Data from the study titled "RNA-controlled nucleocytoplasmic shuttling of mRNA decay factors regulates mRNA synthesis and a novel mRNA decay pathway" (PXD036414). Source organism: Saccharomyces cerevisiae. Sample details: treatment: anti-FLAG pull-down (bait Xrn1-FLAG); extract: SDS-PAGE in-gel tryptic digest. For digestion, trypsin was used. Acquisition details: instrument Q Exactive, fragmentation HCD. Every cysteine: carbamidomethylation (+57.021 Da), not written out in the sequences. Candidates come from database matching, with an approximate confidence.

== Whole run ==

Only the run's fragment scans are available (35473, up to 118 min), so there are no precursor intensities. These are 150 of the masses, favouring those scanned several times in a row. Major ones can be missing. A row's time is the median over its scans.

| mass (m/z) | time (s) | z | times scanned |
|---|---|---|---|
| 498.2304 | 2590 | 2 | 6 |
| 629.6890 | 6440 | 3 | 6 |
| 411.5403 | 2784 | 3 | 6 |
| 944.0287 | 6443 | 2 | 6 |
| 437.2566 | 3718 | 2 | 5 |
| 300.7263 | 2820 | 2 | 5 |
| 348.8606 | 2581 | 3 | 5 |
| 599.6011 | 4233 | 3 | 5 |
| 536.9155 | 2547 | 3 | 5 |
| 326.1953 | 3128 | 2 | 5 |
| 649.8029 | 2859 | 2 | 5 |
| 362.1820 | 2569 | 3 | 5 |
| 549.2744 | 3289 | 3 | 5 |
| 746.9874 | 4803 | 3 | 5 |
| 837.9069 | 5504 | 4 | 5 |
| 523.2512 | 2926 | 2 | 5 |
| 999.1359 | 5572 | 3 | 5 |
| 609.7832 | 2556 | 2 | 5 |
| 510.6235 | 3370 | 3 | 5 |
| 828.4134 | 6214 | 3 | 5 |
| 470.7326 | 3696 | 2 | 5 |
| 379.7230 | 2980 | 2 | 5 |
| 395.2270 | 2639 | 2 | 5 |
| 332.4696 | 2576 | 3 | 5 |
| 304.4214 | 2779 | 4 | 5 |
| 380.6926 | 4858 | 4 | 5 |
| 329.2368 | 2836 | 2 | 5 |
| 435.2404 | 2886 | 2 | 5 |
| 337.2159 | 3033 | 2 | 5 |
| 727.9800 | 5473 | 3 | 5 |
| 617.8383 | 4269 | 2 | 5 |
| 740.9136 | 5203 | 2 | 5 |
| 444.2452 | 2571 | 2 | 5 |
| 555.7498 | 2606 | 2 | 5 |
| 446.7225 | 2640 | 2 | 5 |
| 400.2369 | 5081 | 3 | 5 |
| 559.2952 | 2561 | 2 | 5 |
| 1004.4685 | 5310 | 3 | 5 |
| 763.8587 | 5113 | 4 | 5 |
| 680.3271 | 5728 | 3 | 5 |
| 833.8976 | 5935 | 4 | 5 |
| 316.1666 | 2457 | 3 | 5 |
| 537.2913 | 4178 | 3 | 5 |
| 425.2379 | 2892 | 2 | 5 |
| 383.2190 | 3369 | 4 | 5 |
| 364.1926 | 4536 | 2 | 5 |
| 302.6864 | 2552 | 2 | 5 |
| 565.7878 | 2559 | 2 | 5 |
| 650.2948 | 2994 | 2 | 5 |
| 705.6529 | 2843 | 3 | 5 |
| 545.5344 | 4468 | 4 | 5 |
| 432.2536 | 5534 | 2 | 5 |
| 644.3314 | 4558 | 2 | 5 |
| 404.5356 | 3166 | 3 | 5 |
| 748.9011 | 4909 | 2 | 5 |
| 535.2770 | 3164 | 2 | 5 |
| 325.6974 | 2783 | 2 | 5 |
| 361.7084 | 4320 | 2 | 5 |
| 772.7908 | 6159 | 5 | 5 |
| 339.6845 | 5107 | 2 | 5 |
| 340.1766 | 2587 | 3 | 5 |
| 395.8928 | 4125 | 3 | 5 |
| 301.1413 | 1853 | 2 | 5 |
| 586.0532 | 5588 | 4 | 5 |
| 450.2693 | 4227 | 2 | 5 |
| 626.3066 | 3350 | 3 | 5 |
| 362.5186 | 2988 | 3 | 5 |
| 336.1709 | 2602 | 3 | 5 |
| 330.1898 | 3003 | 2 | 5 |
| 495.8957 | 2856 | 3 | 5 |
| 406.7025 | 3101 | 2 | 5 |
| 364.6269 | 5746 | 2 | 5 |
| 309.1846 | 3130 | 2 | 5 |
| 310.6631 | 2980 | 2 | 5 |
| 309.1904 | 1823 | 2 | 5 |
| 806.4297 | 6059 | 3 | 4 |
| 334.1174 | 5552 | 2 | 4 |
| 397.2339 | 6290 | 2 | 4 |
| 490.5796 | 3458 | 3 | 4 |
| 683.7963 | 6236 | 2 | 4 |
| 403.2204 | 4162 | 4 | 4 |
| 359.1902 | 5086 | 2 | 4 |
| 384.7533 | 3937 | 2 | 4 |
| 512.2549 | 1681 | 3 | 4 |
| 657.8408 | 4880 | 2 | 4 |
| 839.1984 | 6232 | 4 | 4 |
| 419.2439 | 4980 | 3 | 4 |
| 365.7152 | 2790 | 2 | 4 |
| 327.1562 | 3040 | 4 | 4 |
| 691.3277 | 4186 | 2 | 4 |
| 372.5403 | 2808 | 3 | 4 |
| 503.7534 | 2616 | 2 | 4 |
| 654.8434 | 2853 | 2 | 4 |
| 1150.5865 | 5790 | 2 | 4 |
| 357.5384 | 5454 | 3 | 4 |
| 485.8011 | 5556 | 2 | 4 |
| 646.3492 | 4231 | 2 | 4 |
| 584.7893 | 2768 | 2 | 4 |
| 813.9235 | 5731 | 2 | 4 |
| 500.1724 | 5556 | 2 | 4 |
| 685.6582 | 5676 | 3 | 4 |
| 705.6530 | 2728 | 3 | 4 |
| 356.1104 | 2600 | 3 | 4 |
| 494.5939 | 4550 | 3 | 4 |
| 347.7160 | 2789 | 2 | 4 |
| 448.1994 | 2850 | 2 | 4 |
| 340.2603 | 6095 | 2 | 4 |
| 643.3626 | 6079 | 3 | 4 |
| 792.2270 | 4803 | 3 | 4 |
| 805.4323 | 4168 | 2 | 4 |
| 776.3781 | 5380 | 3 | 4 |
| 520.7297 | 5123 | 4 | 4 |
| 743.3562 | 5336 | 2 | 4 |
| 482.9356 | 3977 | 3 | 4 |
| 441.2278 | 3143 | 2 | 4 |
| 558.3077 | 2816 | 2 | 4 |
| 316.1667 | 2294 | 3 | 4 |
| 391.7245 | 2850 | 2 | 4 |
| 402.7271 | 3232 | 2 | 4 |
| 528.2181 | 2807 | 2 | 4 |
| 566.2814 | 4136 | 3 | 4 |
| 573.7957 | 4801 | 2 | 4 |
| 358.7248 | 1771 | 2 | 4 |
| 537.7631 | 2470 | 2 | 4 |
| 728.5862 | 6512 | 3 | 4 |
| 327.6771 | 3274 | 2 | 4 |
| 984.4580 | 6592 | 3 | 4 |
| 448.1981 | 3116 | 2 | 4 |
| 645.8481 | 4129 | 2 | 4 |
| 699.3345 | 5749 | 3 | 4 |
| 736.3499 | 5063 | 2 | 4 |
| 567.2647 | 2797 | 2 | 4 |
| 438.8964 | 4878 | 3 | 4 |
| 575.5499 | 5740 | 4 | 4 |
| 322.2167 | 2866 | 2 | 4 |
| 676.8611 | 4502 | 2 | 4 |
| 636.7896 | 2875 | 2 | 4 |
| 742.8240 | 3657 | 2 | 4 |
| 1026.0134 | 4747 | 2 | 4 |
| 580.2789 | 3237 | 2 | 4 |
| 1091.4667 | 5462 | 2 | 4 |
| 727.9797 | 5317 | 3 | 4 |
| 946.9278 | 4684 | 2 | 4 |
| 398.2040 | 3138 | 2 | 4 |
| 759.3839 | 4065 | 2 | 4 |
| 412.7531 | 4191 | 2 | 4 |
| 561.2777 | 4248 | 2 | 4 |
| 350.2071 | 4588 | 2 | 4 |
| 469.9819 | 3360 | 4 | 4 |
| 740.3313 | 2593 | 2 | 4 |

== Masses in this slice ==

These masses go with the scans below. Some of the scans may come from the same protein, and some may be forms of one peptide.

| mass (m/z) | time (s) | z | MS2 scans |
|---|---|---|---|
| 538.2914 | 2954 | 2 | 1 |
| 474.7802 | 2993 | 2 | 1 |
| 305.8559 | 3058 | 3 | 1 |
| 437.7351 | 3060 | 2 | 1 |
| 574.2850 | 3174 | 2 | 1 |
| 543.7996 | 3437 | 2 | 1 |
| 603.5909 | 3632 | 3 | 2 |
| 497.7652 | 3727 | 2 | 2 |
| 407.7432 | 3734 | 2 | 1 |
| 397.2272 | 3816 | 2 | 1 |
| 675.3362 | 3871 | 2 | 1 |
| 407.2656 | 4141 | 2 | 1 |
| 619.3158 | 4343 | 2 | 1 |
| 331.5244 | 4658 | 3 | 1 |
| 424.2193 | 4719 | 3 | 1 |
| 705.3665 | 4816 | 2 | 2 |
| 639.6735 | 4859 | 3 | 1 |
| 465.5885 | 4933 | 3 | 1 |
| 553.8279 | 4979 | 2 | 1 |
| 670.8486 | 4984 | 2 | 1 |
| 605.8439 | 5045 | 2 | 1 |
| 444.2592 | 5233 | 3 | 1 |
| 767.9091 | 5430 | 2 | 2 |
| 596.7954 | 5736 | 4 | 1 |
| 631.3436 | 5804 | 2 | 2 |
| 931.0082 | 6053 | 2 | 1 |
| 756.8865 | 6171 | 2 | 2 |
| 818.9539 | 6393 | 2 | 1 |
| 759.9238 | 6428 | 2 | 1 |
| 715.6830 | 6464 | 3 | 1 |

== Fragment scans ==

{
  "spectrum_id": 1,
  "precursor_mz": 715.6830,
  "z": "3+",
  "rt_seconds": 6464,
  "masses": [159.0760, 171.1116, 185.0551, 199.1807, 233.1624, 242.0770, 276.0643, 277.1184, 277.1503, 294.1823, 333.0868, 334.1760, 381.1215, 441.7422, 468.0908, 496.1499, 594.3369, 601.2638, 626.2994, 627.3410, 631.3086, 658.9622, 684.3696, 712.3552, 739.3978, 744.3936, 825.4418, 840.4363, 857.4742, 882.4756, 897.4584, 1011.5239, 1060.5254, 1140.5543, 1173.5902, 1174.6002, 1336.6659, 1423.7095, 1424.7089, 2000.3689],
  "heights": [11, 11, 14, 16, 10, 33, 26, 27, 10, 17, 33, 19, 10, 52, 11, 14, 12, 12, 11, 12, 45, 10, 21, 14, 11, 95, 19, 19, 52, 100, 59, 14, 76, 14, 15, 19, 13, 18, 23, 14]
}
Match: DCGYLISYIYGTLDQHAR, 90%
Protein: ATP-dependent RNA helicase DBP10 (DBP10, Q12389)
Fragment assignments:
626.30  y_5
739.40  y_6
840.44  y_7
897.46  y_8
1060.53  y_9
1173.59  y_10
1336.67  y_11
1423.71  y_12
712.36  y_12++
825.44  y_14++
276.06  b_2
333.09  b_3
496.15  b_4
334.18  int. GYL
381.12  int. CGY
1174.60  y_10 isotope
1424.71  y_12 isotope

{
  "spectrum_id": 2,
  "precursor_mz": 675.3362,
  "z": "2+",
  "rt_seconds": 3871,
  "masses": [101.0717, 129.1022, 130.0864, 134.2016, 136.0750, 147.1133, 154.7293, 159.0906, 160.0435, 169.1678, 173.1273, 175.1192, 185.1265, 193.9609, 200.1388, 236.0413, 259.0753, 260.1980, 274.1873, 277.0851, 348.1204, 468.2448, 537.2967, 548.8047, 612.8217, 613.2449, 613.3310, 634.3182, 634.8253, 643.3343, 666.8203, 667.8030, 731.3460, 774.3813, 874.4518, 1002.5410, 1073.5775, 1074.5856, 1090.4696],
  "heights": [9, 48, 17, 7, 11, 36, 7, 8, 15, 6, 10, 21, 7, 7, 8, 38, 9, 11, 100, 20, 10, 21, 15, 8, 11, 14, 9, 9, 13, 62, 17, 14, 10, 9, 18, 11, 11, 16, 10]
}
Match: M[Oxidation]EAKDELEQIK, 99%
Protein: Ribosomal RNA-processing protein 14 (RRP14, P36080)
Fragment assignments:
147.11  y_1
260.20  y_2
874.45  y_7
1002.54  y_8
1073.58  y_9
537.30  y_9++
277.09  b_2
348.12  b_3
1090.47  b_9
129.10  y_1-H2O
130.09  y_1-NH3
259.08  b_2-H2O
643.33  precursor-CH4SO++
666.82  precursor-NH3++
101.07  imm Q

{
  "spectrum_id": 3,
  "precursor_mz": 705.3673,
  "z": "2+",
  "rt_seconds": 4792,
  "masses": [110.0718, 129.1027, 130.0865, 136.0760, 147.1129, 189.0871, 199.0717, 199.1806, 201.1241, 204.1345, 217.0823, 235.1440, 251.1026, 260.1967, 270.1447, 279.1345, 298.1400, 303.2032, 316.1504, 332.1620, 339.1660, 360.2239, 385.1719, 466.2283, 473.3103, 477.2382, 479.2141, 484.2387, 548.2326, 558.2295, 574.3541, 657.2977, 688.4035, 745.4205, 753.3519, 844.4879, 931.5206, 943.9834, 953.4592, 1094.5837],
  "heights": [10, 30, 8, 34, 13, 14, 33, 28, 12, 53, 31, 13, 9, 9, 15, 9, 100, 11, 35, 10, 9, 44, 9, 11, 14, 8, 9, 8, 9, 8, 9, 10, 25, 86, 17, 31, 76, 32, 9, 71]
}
Match: DTVYSVGNTIGVGK, 99%
Protein: Serine/threonine-protein kinase RIO2 (RIO2, P40160)
Fragment assignments:
147.11  y_1
204.13  y_2
303.20  y_3
360.22  y_4
473.31  y_5
574.35  y_6
688.40  y_7
745.42  y_8
844.49  y_9
931.52  y_10
1094.58  y_11
217.08  b_2
316.15  b_3
479.21  b_4
129.10  y_1-H2O
130.09  y_1-NH3
199.07  b_2-H2O
298.14  b_3-H2O
548.23  b_5-H2O
189.09  a_2
201.12  int. TV
251.10  int. YS
136.08  imm Y

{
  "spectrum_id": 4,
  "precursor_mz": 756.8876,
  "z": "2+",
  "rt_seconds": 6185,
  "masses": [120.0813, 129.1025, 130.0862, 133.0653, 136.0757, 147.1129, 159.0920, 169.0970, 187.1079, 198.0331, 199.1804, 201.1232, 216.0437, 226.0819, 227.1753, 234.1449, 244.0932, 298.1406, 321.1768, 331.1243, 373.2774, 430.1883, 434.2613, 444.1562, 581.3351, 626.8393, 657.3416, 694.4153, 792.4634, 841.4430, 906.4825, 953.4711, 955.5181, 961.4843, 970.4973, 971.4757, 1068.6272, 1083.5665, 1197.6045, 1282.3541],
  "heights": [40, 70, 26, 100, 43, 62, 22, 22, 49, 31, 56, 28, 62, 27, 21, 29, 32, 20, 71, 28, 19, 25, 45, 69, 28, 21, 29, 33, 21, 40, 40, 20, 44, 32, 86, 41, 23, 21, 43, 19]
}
Match: VSENLEM[Oxidation]LFLSSK, 99%
Protein: ATP-dependent RNA helicase DBP10 (DBP10, Q12389)
Fragment assignments:
147.11  y_1
234.14  y_2
321.18  y_3
434.26  y_4
581.34  y_5
694.42  y_6
841.44  y_7
970.50  y_8
1083.57  y_9
1197.60  y_10
187.11  b_2
430.19  b_4
129.10  y_1-H2O
130.09  y_1-NH3
953.47  y_8-NH3
169.10  b_2-H2O
298.14  b_3-H2O
201.12  int. LS
226.08  int. EN-H2O
244.09  int. EN
331.12  int. SEN
120.08  imm F

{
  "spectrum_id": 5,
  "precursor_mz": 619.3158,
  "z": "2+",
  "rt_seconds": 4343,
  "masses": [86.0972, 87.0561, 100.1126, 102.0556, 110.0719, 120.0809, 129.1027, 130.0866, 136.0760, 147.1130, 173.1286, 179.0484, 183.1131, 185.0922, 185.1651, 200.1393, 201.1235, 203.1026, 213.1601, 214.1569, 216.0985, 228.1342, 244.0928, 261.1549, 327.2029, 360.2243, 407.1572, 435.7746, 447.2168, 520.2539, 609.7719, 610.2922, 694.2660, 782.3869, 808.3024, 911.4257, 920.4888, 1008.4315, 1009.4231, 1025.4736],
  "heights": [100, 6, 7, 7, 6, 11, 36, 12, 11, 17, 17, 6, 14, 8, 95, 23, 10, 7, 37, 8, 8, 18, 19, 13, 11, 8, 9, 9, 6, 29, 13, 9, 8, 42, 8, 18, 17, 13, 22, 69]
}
Match: VLNEYVCVNK, 99%
Protein: Alpha-1,2-mannosyltransferase MNN2 (MNN2, P38069)
Fragment assignments:
147.11  y_1
261.15  y_2
360.22  y_3
520.25  y_4
782.39  y_6
911.43  y_7
1025.47  y_8
213.16  b_2
327.20  b_3
129.10  y_1-H2O
130.09  y_1-NH3
447.22  y_7-H2O++
185.17  a_2
200.14  int. LN-CO
216.10  int. NE-CO
228.13  int. LN
244.09  int. NE
407.16  int. NEY
86.10  imm L/I
87.06  imm N
102.06  imm E
136.08  imm Y

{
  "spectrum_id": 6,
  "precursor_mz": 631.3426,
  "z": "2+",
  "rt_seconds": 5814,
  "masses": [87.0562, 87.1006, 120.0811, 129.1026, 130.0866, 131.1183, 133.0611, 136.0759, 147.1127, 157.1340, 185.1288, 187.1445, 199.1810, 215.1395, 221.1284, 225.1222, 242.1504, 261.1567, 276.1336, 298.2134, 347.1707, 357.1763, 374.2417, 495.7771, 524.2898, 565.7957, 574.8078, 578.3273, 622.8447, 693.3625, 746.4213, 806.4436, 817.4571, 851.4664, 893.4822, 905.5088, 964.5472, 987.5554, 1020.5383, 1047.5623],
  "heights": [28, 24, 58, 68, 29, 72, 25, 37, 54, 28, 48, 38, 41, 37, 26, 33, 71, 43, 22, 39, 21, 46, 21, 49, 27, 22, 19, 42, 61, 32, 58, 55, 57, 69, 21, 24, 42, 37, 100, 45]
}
Match: LQDVLDGFINK, 99%
Protein: Eukaryotic translation initiation factor 5 (TIF5, P38431)
Fragment assignments:
147.11  y_1
261.16  y_2
374.24  y_3
578.33  y_5
693.36  y_6
806.44  y_7
905.51  y_8
1020.54  y_9
574.81  y_10++
242.15  b_2
357.18  b_3
129.10  y_1-H2O
130.09  y_1-NH3
565.80  y_10-H2O++
225.12  b_2-NH3
87.06  imm N
120.08  imm F

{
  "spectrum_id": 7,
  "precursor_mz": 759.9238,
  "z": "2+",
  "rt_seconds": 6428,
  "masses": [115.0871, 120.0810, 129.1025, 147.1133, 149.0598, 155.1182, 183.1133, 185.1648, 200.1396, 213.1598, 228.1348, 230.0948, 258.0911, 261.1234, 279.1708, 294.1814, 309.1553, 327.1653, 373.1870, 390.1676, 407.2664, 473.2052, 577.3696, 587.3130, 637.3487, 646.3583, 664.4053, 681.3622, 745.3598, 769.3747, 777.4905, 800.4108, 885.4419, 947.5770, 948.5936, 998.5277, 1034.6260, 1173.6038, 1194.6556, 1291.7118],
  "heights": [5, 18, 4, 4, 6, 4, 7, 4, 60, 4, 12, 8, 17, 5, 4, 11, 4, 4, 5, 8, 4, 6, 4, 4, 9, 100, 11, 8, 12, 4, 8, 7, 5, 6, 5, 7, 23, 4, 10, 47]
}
Match: NIPCSGLLSGLIFK, 99%
Protein: Long-chain-fatty-acid--CoA ligase 4 (FAA4, P47912)
Fragment assignments:
147.11  y_1
294.18  y_2
407.27  y_3
577.37  y_5
664.41  y_6
777.49  y_7
1034.63  y_10
1194.66  y_11
1291.71  y_12
646.36  y_12++
228.13  b_2
129.10  y_1-H2O
637.35  y_12-H2O++
200.14  a_2
230.09  int. PC-CO
258.09  int. PC
120.08  imm F

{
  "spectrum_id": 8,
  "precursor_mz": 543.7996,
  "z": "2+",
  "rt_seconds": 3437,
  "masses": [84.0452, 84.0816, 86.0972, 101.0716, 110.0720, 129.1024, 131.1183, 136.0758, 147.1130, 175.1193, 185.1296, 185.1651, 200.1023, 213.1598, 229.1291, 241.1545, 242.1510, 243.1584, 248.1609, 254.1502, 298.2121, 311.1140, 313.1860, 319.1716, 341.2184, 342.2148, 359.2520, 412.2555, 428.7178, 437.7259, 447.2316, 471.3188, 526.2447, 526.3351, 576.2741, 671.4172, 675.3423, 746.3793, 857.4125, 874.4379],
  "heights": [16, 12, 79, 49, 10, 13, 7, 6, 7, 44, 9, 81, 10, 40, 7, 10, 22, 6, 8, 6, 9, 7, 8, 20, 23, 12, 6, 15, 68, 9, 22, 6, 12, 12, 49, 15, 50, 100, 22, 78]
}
Match: VLQAVEQGSR, 99%
Protein: Serine/threonine-protein kinase RIO2 (RIO2, P40160)
Fragment assignments:
175.12  y_1
319.17  y_3
447.23  y_4
576.27  y_5
675.34  y_6
746.38  y_7
874.44  y_8
437.73  y_8++
213.16  b_2
341.22  b_3
412.26  b_4
857.41  y_8-NH3
428.72  y_8-H2O++
185.17  a_2
200.10  int. QA
242.15  int. LQ
313.19  int. LQA
84.05  imm E-H2O
86.10  imm L/I
101.07  imm Q

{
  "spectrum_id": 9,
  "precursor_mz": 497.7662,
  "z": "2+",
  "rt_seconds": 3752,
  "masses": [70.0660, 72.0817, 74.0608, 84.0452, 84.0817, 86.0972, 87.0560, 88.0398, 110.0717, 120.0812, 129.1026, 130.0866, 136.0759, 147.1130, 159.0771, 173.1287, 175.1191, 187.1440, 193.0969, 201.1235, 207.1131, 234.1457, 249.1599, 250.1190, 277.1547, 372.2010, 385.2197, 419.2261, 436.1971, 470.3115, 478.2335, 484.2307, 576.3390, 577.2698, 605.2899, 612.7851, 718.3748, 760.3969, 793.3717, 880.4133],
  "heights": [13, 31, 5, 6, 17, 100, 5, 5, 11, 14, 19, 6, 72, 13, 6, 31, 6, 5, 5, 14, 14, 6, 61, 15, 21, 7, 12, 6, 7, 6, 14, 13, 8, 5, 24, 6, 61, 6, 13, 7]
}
Match: YIIGESGQK, 99%
Protein: ATP-dependent RNA helicase DBP10 (DBP10, Q12389)
Fragment assignments:
147.11  y_1
419.23  y_4
605.29  y_6
718.37  y_7
277.15  b_2
129.10  y_1-H2O
130.09  y_1-NH3
249.16  a_2
84.05  imm E-H2O
84.08  imm K-NH3
86.10  imm L/I
136.08  imm Y

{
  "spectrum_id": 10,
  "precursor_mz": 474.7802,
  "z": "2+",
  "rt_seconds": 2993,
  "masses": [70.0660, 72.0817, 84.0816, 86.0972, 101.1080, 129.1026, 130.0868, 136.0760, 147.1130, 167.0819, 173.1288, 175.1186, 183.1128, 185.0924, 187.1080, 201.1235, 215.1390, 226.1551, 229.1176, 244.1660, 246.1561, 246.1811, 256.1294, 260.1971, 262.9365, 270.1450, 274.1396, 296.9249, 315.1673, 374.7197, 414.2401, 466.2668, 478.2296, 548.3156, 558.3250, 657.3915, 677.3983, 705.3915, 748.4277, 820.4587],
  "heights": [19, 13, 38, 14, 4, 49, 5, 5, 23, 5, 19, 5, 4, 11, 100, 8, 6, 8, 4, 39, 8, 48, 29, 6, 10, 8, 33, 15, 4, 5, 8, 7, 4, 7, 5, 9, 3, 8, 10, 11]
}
Match: KYVGSAVPK, 99%
Protein: Ribosomal RNA-processing protein 14 (RRP14, P36080)
Fragment assignments:
147.11  y_1
244.17  y_2
558.33  y_6
657.39  y_7
820.46  y_8
705.39  b_7
129.10  y_1-H2O
130.09  y_1-NH3
226.16  y_2-H2O
101.11  a_1
677.40  a_7
466.27  precursor-NH3++
315.17  int. VGSA
70.07  imm P
72.08  imm V
84.08  imm K-NH3
136.08  imm Y

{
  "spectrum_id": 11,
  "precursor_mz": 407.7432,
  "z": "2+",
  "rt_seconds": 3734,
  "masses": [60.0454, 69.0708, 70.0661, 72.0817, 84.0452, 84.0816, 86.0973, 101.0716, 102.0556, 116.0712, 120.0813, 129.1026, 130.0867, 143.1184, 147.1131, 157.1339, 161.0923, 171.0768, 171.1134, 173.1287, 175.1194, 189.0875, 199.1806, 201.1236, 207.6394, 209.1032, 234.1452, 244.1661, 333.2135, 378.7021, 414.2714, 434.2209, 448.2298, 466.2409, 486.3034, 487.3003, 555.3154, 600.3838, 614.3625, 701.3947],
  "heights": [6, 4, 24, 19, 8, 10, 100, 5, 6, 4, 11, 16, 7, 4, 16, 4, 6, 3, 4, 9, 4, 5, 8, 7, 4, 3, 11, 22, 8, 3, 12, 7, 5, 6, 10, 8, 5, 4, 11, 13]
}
Match: ISGAPTLR, 55%; else anything else, 45%
Protein: Vacuolar transporter chaperone 3 complex subunit 3 (VTC3, Q02725), if the peptide is right
Fragment assignments:
175.12  y_1
486.30  y_4
614.36  y_6
701.39  y_7
201.12  b_2
173.13  a_2
60.05  imm S
70.07  imm P
86.10  imm L/I

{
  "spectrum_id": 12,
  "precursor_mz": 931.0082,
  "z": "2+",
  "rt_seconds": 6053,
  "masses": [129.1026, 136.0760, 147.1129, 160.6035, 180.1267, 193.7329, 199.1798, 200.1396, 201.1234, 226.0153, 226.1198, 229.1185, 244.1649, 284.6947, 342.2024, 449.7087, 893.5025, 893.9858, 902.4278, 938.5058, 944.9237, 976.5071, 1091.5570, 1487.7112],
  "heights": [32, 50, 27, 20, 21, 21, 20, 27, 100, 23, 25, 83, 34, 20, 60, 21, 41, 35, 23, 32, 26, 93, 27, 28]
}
Match: unassigned

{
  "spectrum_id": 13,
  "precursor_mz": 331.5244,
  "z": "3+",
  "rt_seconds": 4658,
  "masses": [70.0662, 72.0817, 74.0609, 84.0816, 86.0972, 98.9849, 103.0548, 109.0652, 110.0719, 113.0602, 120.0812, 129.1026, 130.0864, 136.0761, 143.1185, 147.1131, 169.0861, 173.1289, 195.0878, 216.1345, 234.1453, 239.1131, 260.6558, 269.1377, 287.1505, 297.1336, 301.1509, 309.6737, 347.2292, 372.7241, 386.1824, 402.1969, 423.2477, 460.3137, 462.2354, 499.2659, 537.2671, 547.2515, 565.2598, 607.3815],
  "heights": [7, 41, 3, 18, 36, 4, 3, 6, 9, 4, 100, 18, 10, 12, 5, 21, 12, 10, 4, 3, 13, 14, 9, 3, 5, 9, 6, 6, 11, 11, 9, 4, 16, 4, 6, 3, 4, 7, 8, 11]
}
Match: FTHFILSK, 99%
Protein: Putative oxidoreductase TDA3 (TDA3, P38758)
Fragment assignments:
147.11  y_1
74.06  y_1++
234.15  y_2
347.23  y_3
460.31  y_4
607.38  y_5
372.72  y_6++
423.25  y_7++
386.18  b_3
129.10  y_1-H2O
130.09  y_1-NH3
216.13  y_2-H2O
239.11  int. TH
499.27  int. THFI
84.08  imm K-NH3
86.10  imm L/I
110.07  imm H
120.08  imm F

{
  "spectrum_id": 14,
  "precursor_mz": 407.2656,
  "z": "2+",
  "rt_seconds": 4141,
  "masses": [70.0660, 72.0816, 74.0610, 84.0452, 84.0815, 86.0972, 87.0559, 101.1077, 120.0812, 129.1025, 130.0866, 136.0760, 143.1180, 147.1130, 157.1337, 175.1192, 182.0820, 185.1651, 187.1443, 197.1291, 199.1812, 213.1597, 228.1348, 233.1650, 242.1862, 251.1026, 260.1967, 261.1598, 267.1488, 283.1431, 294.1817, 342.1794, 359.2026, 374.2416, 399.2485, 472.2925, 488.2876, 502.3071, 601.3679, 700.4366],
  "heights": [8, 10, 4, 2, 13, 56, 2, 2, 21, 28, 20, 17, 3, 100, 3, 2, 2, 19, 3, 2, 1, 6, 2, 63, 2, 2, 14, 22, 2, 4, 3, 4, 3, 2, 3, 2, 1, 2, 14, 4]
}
Match: IVLNNIK, 98%
Protein: ATP-dependent RNA helicase DBP10 (DBP10, Q12389)
Fragment assignments:
147.11  y_1
260.20  y_2
374.24  y_3
488.29  y_4
601.37  y_5
700.44  y_6
213.16  b_2
129.10  y_1-H2O
130.09  y_1-NH3
242.19  y_2-H2O
185.17  a_2
228.13  int. LN
342.18  int. LNN
72.08  imm V
84.08  imm K-NH3
86.10  imm L/I
87.06  imm N
101.11  imm K

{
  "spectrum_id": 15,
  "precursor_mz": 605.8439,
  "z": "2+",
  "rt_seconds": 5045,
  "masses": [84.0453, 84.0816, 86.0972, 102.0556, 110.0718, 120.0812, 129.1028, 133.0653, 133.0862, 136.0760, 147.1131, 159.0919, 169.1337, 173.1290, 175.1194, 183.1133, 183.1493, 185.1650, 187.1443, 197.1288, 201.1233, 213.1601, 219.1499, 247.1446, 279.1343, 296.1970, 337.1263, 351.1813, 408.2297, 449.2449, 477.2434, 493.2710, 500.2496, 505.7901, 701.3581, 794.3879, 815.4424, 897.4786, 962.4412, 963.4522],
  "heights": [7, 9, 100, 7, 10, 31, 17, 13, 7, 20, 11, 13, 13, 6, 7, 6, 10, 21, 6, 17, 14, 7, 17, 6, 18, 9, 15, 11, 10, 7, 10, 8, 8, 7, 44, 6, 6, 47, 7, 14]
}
Match: ISLPVPDQVSR, 90%
Protein: Serine/threonine-protein kinase Haspin homolog ALK1 (ALK1, P43633)
Fragment assignments:
175.12  y_1
701.36  y_6
351.18  y_6++
897.48  y_8
449.24  y_8++
505.79  y_9++
201.12  b_2
183.11  b_2-H2O
296.20  b_3-H2O
173.13  a_2
169.13  int. PV-CO
197.13  int. PV
84.05  imm Q-NH3
86.10  imm L/I

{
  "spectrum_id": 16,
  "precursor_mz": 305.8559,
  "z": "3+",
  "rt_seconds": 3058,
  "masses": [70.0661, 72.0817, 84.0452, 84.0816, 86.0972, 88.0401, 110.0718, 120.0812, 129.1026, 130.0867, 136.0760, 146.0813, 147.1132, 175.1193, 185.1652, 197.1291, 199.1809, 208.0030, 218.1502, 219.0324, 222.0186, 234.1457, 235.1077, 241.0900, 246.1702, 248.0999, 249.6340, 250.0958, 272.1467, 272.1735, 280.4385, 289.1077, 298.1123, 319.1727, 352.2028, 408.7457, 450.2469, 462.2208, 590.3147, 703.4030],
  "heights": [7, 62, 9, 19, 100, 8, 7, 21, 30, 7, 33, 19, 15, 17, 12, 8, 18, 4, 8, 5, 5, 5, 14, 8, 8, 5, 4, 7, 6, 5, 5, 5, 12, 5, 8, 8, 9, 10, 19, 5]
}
Match: VLIKDEAK, 99%
Protein: Protein phosphatase PP2A regulatory subunit A (TPD3, P31383)
Fragment assignments:
147.11  y_1
218.15  y_2
462.22  y_4
590.31  y_5
703.40  y_6
352.20  y_6++
408.75  y_7++
129.10  y_1-H2O
130.09  y_1-NH3
185.17  a_2
72.08  imm V
84.05  imm E-H2O
84.08  imm K-NH3
86.10  imm L/I
88.04  imm D

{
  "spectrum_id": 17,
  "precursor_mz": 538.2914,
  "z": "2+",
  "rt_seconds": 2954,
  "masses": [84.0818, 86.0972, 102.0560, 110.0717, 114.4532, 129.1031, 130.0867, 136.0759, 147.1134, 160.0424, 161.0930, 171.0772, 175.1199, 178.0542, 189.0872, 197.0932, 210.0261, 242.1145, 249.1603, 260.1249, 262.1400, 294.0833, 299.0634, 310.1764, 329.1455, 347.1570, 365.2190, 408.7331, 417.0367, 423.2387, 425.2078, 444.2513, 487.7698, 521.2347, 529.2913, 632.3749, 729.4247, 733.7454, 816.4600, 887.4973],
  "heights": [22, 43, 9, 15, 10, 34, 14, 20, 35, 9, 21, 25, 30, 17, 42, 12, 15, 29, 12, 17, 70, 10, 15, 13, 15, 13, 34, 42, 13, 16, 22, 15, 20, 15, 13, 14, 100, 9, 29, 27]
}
Match: TSASPESLKR, 99%
Protein: ATP-dependent RNA helicase DBP10 (DBP10, Q12389)
Fragment assignments:
175.12  y_1
632.37  y_5
729.42  y_6
365.22  y_6++
816.46  y_7
408.73  y_7++
887.50  y_8
444.25  y_8++
487.77  y_9++
189.09  b_2
260.12  b_3
347.16  b_4
171.08  b_2-H2O
242.11  b_3-H2O
329.15  b_4-H2O
161.09  a_2
529.29  precursor-H2O++
84.08  imm K-NH3
86.10  imm L/I
102.06  imm E

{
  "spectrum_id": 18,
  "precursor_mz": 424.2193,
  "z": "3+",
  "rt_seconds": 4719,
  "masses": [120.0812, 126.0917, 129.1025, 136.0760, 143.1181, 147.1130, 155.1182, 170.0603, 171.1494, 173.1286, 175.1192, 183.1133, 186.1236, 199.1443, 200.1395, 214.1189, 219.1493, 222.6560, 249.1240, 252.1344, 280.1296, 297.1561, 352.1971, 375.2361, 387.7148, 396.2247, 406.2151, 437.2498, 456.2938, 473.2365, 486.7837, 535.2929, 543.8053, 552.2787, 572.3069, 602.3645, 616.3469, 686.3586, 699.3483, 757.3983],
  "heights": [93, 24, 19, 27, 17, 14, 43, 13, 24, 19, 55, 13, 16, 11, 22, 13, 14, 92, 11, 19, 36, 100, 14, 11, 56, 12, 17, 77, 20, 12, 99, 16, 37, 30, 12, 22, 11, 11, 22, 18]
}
Match: NKETVFEFTR, 70%; else anything else, 30%
Protein: ATP-dependent RNA helicase DBP10 (DBP10, Q12389), if the peptide is right
Fragment assignments:
175.12  y_1
552.28  y_4
699.35  y_5
473.24  b_4
572.31  b_5
120.08  imm F

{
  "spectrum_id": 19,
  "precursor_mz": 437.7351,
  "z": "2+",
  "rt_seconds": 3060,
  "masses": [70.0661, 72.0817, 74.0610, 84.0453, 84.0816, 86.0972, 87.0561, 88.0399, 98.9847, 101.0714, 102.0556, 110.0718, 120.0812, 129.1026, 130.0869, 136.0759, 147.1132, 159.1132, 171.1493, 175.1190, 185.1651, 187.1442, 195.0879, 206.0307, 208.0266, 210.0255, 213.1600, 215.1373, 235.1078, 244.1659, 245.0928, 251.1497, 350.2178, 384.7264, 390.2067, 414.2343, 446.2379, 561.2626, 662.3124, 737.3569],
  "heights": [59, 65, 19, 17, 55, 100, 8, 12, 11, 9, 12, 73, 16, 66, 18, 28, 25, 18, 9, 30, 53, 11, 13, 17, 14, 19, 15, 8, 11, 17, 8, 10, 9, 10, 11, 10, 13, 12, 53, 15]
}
Match: LVTDEAAR, 75%; else anything else, 25%
Protein: RNA polymerase I termination factor (NSI1, Q12457), if the peptide is right
Fragment assignments:
175.12  y_1
446.24  y_4
561.26  y_5
662.31  y_6
213.16  b_2
185.17  a_2
72.08  imm V
74.06  imm T
84.05  imm E-H2O
86.10  imm L/I
88.04  imm D
102.06  imm E

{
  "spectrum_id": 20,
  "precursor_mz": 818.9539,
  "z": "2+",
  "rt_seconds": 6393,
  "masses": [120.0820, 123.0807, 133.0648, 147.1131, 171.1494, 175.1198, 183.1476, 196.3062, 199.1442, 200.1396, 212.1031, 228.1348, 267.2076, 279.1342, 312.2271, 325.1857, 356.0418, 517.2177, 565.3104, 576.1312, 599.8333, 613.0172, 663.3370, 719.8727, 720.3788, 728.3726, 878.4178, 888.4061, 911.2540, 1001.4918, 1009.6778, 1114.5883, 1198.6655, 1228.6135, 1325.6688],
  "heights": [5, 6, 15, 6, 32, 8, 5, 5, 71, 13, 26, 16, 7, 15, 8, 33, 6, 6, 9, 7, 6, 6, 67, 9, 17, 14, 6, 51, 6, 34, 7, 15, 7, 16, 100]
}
Match: VVIPNLLCYYNLR, 90%
Protein: 26S proteasome regulatory subunit RPN3 (RPN3, P40016)
Fragment assignments:
175.12  y_1
565.31  y_4
728.37  y_5
888.41  y_6
1001.49  y_7
1228.61  y_9
1325.67  y_10
663.34  y_10++
719.87  y_11++
199.14  b_2
312.23  b_3
171.15  a_2
200.14  int. NL-CO
212.10  int. PN
228.13  int. NL
325.19  int. IPN

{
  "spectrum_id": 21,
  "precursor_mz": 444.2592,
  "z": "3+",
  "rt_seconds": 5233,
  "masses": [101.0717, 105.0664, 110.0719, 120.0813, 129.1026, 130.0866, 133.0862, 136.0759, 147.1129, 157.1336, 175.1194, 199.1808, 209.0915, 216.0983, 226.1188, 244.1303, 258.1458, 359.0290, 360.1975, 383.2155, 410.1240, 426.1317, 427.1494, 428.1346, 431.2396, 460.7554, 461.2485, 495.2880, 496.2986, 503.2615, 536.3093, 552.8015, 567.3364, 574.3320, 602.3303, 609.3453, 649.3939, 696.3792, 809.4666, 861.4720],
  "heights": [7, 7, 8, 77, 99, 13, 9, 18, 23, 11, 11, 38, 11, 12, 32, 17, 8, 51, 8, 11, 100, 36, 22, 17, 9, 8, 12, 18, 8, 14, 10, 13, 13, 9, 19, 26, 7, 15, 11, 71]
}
Match: LLDKPDIFLEK, 99%
Protein: Vacuolar transporter chaperone 3 complex subunit 3 (VTC3, Q02725)
Fragment assignments:
147.11  y_1
536.31  y_4
649.39  y_5
861.47  y_7
431.24  y_7++
495.29  y_8++
552.80  y_9++
609.35  y_10++
129.10  y_1-H2O
130.09  y_1-NH3
258.15  y_2-H2O
199.18  a_2
120.08  imm F

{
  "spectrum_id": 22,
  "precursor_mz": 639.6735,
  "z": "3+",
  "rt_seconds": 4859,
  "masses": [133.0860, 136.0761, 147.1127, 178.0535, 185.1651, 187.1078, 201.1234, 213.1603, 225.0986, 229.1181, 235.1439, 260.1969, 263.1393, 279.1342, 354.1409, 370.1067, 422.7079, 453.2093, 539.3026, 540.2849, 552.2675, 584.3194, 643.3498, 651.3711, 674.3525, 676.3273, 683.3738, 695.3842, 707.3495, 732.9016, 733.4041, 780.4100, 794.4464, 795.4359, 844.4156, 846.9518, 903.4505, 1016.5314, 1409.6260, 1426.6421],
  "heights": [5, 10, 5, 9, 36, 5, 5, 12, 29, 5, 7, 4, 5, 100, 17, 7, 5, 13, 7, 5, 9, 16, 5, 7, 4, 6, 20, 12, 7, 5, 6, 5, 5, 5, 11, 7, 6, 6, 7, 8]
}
Match: SHEVVPTPLIHQISGM[Oxidation]R, 90%
Protein: Serine/threonine-protein kinase RIO2 (RIO2, P40160)
Fragment assignments:
707.35  y_6
844.42  y_7
422.71  y_7++
584.32  y_10++
683.37  y_12++
732.90  y_13++
846.95  y_15++
225.10  b_2
354.14  b_3
453.21  b_4
643.35  y_6-CH4SO
780.41  y_7-CH4SO
651.37  y_12-CH4SO++
733.40  y_13++ isotope

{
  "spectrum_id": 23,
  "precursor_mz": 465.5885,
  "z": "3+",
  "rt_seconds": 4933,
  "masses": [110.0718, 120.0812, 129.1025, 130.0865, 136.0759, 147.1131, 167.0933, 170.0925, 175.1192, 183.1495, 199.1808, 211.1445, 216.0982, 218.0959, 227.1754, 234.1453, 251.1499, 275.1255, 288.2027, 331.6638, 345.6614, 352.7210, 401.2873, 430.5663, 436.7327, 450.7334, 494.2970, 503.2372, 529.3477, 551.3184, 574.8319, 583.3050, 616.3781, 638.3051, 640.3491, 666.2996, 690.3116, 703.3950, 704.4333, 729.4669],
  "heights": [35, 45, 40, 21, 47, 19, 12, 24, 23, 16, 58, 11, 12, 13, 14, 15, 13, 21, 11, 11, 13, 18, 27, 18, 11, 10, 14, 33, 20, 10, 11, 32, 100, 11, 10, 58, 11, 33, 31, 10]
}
Match: HHVEYISQLLR, 99%
Protein: ATP-dependent RNA helicase DBP10 (DBP10, Q12389)
Fragment assignments:
175.12  y_1
288.20  y_2
401.29  y_3
529.35  y_4
616.38  y_5
729.47  y_6
275.13  b_2
503.24  b_4
666.30  b_5
638.31  a_5
199.18  int. LL-CO
216.10  int. SQ
227.18  int. LL
110.07  imm H
136.08  imm Y

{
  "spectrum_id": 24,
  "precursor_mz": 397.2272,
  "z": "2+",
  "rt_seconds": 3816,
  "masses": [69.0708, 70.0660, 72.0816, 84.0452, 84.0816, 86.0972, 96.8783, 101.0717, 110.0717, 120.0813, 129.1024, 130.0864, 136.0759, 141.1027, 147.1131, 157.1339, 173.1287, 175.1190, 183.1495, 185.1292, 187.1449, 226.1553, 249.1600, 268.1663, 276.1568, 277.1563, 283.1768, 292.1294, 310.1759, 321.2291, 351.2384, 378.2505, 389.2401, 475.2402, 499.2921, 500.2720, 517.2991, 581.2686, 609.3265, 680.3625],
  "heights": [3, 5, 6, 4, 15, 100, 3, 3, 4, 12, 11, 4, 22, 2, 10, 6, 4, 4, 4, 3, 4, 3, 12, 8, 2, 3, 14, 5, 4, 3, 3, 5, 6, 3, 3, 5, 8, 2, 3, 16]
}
Match: LAGYLEK, 65%; else LADAIYK, 10%; else anything else, 25%
More than one peptide fits the precursor and some of the fragments.
Fragment assignments, taking the likeliest candidate:
147.11  y_1
276.16  y_2
389.24  y_3
609.33  y_5
680.36  y_6
185.13  b_2
129.10  y_1-H2O
130.09  y_1-NH3
157.13  a_2
249.16  int. YL-CO
277.16  int. YL
292.13  int. AGY
84.05  imm E-H2O
84.08  imm K-NH3
86.10  imm L/I
136.08  imm Y

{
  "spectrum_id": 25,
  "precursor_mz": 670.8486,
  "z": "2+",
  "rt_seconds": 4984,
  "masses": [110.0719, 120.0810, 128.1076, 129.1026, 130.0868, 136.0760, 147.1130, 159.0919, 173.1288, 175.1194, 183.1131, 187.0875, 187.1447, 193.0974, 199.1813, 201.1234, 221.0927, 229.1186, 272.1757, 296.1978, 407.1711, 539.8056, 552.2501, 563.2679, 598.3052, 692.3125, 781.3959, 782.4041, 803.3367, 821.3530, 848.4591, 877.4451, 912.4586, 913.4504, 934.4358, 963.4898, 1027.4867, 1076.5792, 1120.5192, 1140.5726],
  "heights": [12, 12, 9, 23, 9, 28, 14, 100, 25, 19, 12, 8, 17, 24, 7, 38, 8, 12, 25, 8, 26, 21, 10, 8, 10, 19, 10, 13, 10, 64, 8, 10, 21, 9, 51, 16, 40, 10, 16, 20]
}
Match: VTIDSNIM[Oxidation]YIR, 99%
Protein: Vacuolar transporter chaperone 3 complex subunit 3 (VTC3, Q02725)
Fragment assignments:
175.12  y_1
598.31  y_4
912.46  y_7
1027.49  y_8
1140.57  y_9
201.12  b_2
848.46  y_7-CH4SO
963.49  y_8-CH4SO
1076.58  y_9-CH4SO
183.11  b_2-H2O
296.20  b_3-H2O
173.13  a_2
136.08  imm Y

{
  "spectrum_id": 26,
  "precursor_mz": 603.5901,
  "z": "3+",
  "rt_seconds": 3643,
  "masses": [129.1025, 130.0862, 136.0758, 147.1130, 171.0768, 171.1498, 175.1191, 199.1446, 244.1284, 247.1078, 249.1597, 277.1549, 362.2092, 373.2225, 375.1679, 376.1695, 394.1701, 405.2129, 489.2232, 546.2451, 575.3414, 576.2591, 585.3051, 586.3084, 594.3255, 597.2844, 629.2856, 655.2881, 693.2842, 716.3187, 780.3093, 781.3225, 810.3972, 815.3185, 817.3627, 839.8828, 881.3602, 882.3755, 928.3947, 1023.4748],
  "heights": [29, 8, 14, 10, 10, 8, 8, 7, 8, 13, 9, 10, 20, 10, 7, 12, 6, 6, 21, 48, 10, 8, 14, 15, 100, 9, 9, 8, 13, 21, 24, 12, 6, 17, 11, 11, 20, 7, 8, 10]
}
Match: ELHQM[Oxidation]CLTSM[Oxidation]GPCGR, 99%
Protein: T-complex protein 1 subunit theta (CCT8, P47079)
Fragment assignments:
175.12  y_1
489.22  y_4
546.25  y_5
693.28  y_6
780.31  y_7
881.36  y_8
655.29  b_5
815.32  b_6
928.39  b_7
629.29  y_6-CH4SO
716.32  y_7-CH4SO
817.36  y_8-CH4SO
375.17  int. CLT

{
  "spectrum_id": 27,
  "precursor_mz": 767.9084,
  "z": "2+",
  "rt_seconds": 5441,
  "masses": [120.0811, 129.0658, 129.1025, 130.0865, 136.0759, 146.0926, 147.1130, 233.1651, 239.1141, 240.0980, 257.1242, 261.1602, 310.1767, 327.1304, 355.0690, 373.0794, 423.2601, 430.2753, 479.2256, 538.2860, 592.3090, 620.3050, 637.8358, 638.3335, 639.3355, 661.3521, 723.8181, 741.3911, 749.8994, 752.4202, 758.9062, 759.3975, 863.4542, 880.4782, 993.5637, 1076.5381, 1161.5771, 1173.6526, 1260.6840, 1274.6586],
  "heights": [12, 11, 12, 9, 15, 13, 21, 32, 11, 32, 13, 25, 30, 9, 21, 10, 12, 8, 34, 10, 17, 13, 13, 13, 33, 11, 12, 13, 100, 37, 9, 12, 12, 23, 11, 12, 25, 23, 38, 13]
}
Match: FILN[Deamidated]GGSAISIDAQK, 70%; else anything else, 30%
Protein: Long-chain-fatty-acid--CoA ligase 4 (FAA4, P47912), if the peptide is right
Fragment assignments:
147.11  y_1
661.35  y_6
1161.58  y_12
1274.66  y_13
637.84  y_13++
261.16  b_2
129.10  y_1-H2O
130.09  y_1-NH3
233.17  a_2
758.91  precursor-H2O++
759.40  precursor-NH3++
120.08  imm F
638.33  y_13++ isotope

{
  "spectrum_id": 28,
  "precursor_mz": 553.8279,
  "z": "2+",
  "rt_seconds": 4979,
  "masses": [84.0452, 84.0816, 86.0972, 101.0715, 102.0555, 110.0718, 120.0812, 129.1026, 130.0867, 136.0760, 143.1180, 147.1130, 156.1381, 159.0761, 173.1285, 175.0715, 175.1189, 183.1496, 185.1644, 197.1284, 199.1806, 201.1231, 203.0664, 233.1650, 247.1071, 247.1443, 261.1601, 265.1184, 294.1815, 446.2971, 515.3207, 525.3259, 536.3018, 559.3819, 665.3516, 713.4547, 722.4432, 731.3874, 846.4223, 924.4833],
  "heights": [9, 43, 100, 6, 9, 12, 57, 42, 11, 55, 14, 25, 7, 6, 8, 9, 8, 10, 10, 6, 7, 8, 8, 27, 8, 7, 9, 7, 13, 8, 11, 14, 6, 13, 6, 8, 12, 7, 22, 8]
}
Match: unidentified

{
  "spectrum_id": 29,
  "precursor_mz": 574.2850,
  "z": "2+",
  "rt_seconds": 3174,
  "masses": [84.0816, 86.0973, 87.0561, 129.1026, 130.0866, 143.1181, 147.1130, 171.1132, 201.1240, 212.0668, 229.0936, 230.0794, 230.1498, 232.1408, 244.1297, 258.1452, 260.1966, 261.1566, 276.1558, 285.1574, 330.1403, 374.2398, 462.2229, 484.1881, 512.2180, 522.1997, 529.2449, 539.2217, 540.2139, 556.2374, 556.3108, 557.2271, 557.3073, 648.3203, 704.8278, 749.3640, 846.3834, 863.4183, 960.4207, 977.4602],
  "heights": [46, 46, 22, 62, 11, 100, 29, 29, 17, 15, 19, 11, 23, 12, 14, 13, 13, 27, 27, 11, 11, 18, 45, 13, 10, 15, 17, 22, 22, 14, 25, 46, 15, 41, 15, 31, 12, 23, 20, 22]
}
Match: GLNNTSVGEEK, 99%
Protein: Putative glucokinase-2 (EMI2, Q04409)
Fragment assignments:
147.11  y_1
276.16  y_2
462.22  y_4
648.32  y_6
749.36  y_7
863.42  y_8
977.46  y_9
171.11  b_2
285.16  b_3
129.10  y_1-H2O
130.09  y_1-NH3
258.15  y_2-H2O
846.38  y_8-NH3
960.42  y_9-NH3
143.12  a_2
229.09  int. NN
244.13  int. SVG
330.14  int. NNT
84.08  imm K-NH3
86.10  imm L/I
87.06  imm N

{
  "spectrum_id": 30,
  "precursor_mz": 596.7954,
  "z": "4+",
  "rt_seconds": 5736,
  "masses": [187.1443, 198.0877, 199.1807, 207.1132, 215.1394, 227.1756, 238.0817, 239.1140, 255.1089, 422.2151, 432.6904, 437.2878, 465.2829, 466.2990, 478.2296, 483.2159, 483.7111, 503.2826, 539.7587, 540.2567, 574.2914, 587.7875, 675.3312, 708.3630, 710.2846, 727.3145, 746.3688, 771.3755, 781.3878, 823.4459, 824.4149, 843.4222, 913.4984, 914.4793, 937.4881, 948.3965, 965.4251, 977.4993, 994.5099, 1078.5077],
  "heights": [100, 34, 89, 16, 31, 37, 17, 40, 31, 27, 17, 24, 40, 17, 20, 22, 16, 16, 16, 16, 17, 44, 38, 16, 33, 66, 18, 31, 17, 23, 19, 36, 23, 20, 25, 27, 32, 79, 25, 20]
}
Match: SFKDPTFFLSHYAPAGDIQDK, 90%
Protein: ATP-dependent RNA helicase DBP10 (DBP10, Q12389)
Fragment assignments:
503.28  y_4
675.33  y_6
746.37  y_7
843.42  y_8
422.22  y_8++
781.39  y_14++
478.23  b_4
771.38  b_13++
207.11  a_2

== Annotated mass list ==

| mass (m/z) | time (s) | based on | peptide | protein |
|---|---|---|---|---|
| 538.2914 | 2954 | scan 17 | TSASPESLKR | DBP10 |
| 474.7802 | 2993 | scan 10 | KYVGSAVPK | RRP14 |
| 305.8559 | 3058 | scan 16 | VLIKDEAK | TPD3 |
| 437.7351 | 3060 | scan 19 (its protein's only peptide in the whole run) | LVTDEAAR (uncertain) | NSI1, if the peptide is right (rests on one peptide) |
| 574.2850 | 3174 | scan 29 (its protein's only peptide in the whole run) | GLNNTSVGEEK | EMI2 (rests on one peptide) |
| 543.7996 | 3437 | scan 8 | VLQAVEQGSR | RIO2 |
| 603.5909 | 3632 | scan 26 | ELHQM[Oxidation]CLTSM[Oxidation]GPCGR | CCT8 |
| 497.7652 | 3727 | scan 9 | YIIGESGQK | DBP10 |
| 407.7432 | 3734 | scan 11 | ISGAPTLR (uncertain) | VTC3, if the peptide is right |
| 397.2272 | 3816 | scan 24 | LAGYLEK (uncertain) | - |
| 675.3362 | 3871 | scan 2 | M[Oxidation]EAKDELEQIK | RRP14 |
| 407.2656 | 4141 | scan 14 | IVLNNIK | DBP10 |
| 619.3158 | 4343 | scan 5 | VLNEYVCVNK | MNN2 |
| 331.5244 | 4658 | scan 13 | FTHFILSK | TDA3 |
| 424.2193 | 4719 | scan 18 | NKETVFEFTR (uncertain) | DBP10, if the peptide is right |
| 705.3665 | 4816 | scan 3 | DTVYSVGNTIGVGK | RIO2 |
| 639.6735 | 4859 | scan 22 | SHEVVPTPLIHQISGM[Oxidation]R | RIO2 |
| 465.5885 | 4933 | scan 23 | HHVEYISQLLR | DBP10 |
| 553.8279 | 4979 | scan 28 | unlabelled | - |
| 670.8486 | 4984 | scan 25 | VTIDSNIM[Oxidation]YIR | VTC3 |
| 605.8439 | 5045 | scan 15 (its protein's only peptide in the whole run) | ISLPVPDQVSR | ALK1 (rests on one peptide) |
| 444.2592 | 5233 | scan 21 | LLDKPDIFLEK | VTC3 |
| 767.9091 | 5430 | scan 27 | FILN[Deamidated]GGSAISIDAQK (uncertain) | FAA4, if the peptide is right |
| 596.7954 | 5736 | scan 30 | SFKDPTFFLSHYAPAGDIQDK | DBP10 |
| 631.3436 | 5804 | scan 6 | LQDVLDGFINK | TIF5 |
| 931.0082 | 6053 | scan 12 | unlabelled | - |
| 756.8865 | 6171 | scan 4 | VSENLEM[Oxidation]LFLSSK | DBP10 |
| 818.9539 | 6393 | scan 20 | VVIPNLLCYYNLR | RPN3 |
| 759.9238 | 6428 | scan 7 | NIPCSGLLSGLIFK | FAA4 |
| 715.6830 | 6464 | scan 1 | DCGYLISYIYGTLDQHAR | DBP10 |

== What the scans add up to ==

- Scans 1, 4, 9, 14, 17, 23 and 30: 7 peptides of ATP-dependent RNA helicase DBP10 (DBP10, Q12389). These scans cover residues 147-153, 348-360, 443-471, 639-648, 782-802 and 856-864 of its 995 residues. Scan 18 may belong here too.
- Scans 2 and 10: 2 peptides of Ribosomal RNA-processing protein 14 (RRP14, P36080). These scans cover residues 311-321 and 407-415 of its 434 residues.
- Scans 3, 8 and 22: 3 peptides of Serine/threonine-protein kinase RIO2 (RIO2, P40160). These scans cover residues 18-44 and 92-105 of its 425 residues.
- Scans 21 and 25: 2 peptides of Vacuolar transporter chaperone 3 complex subunit 3 (VTC3, Q02725). These scans cover residues 330-340 and 437-447 of its 835 residues. Scan 11 may belong here too.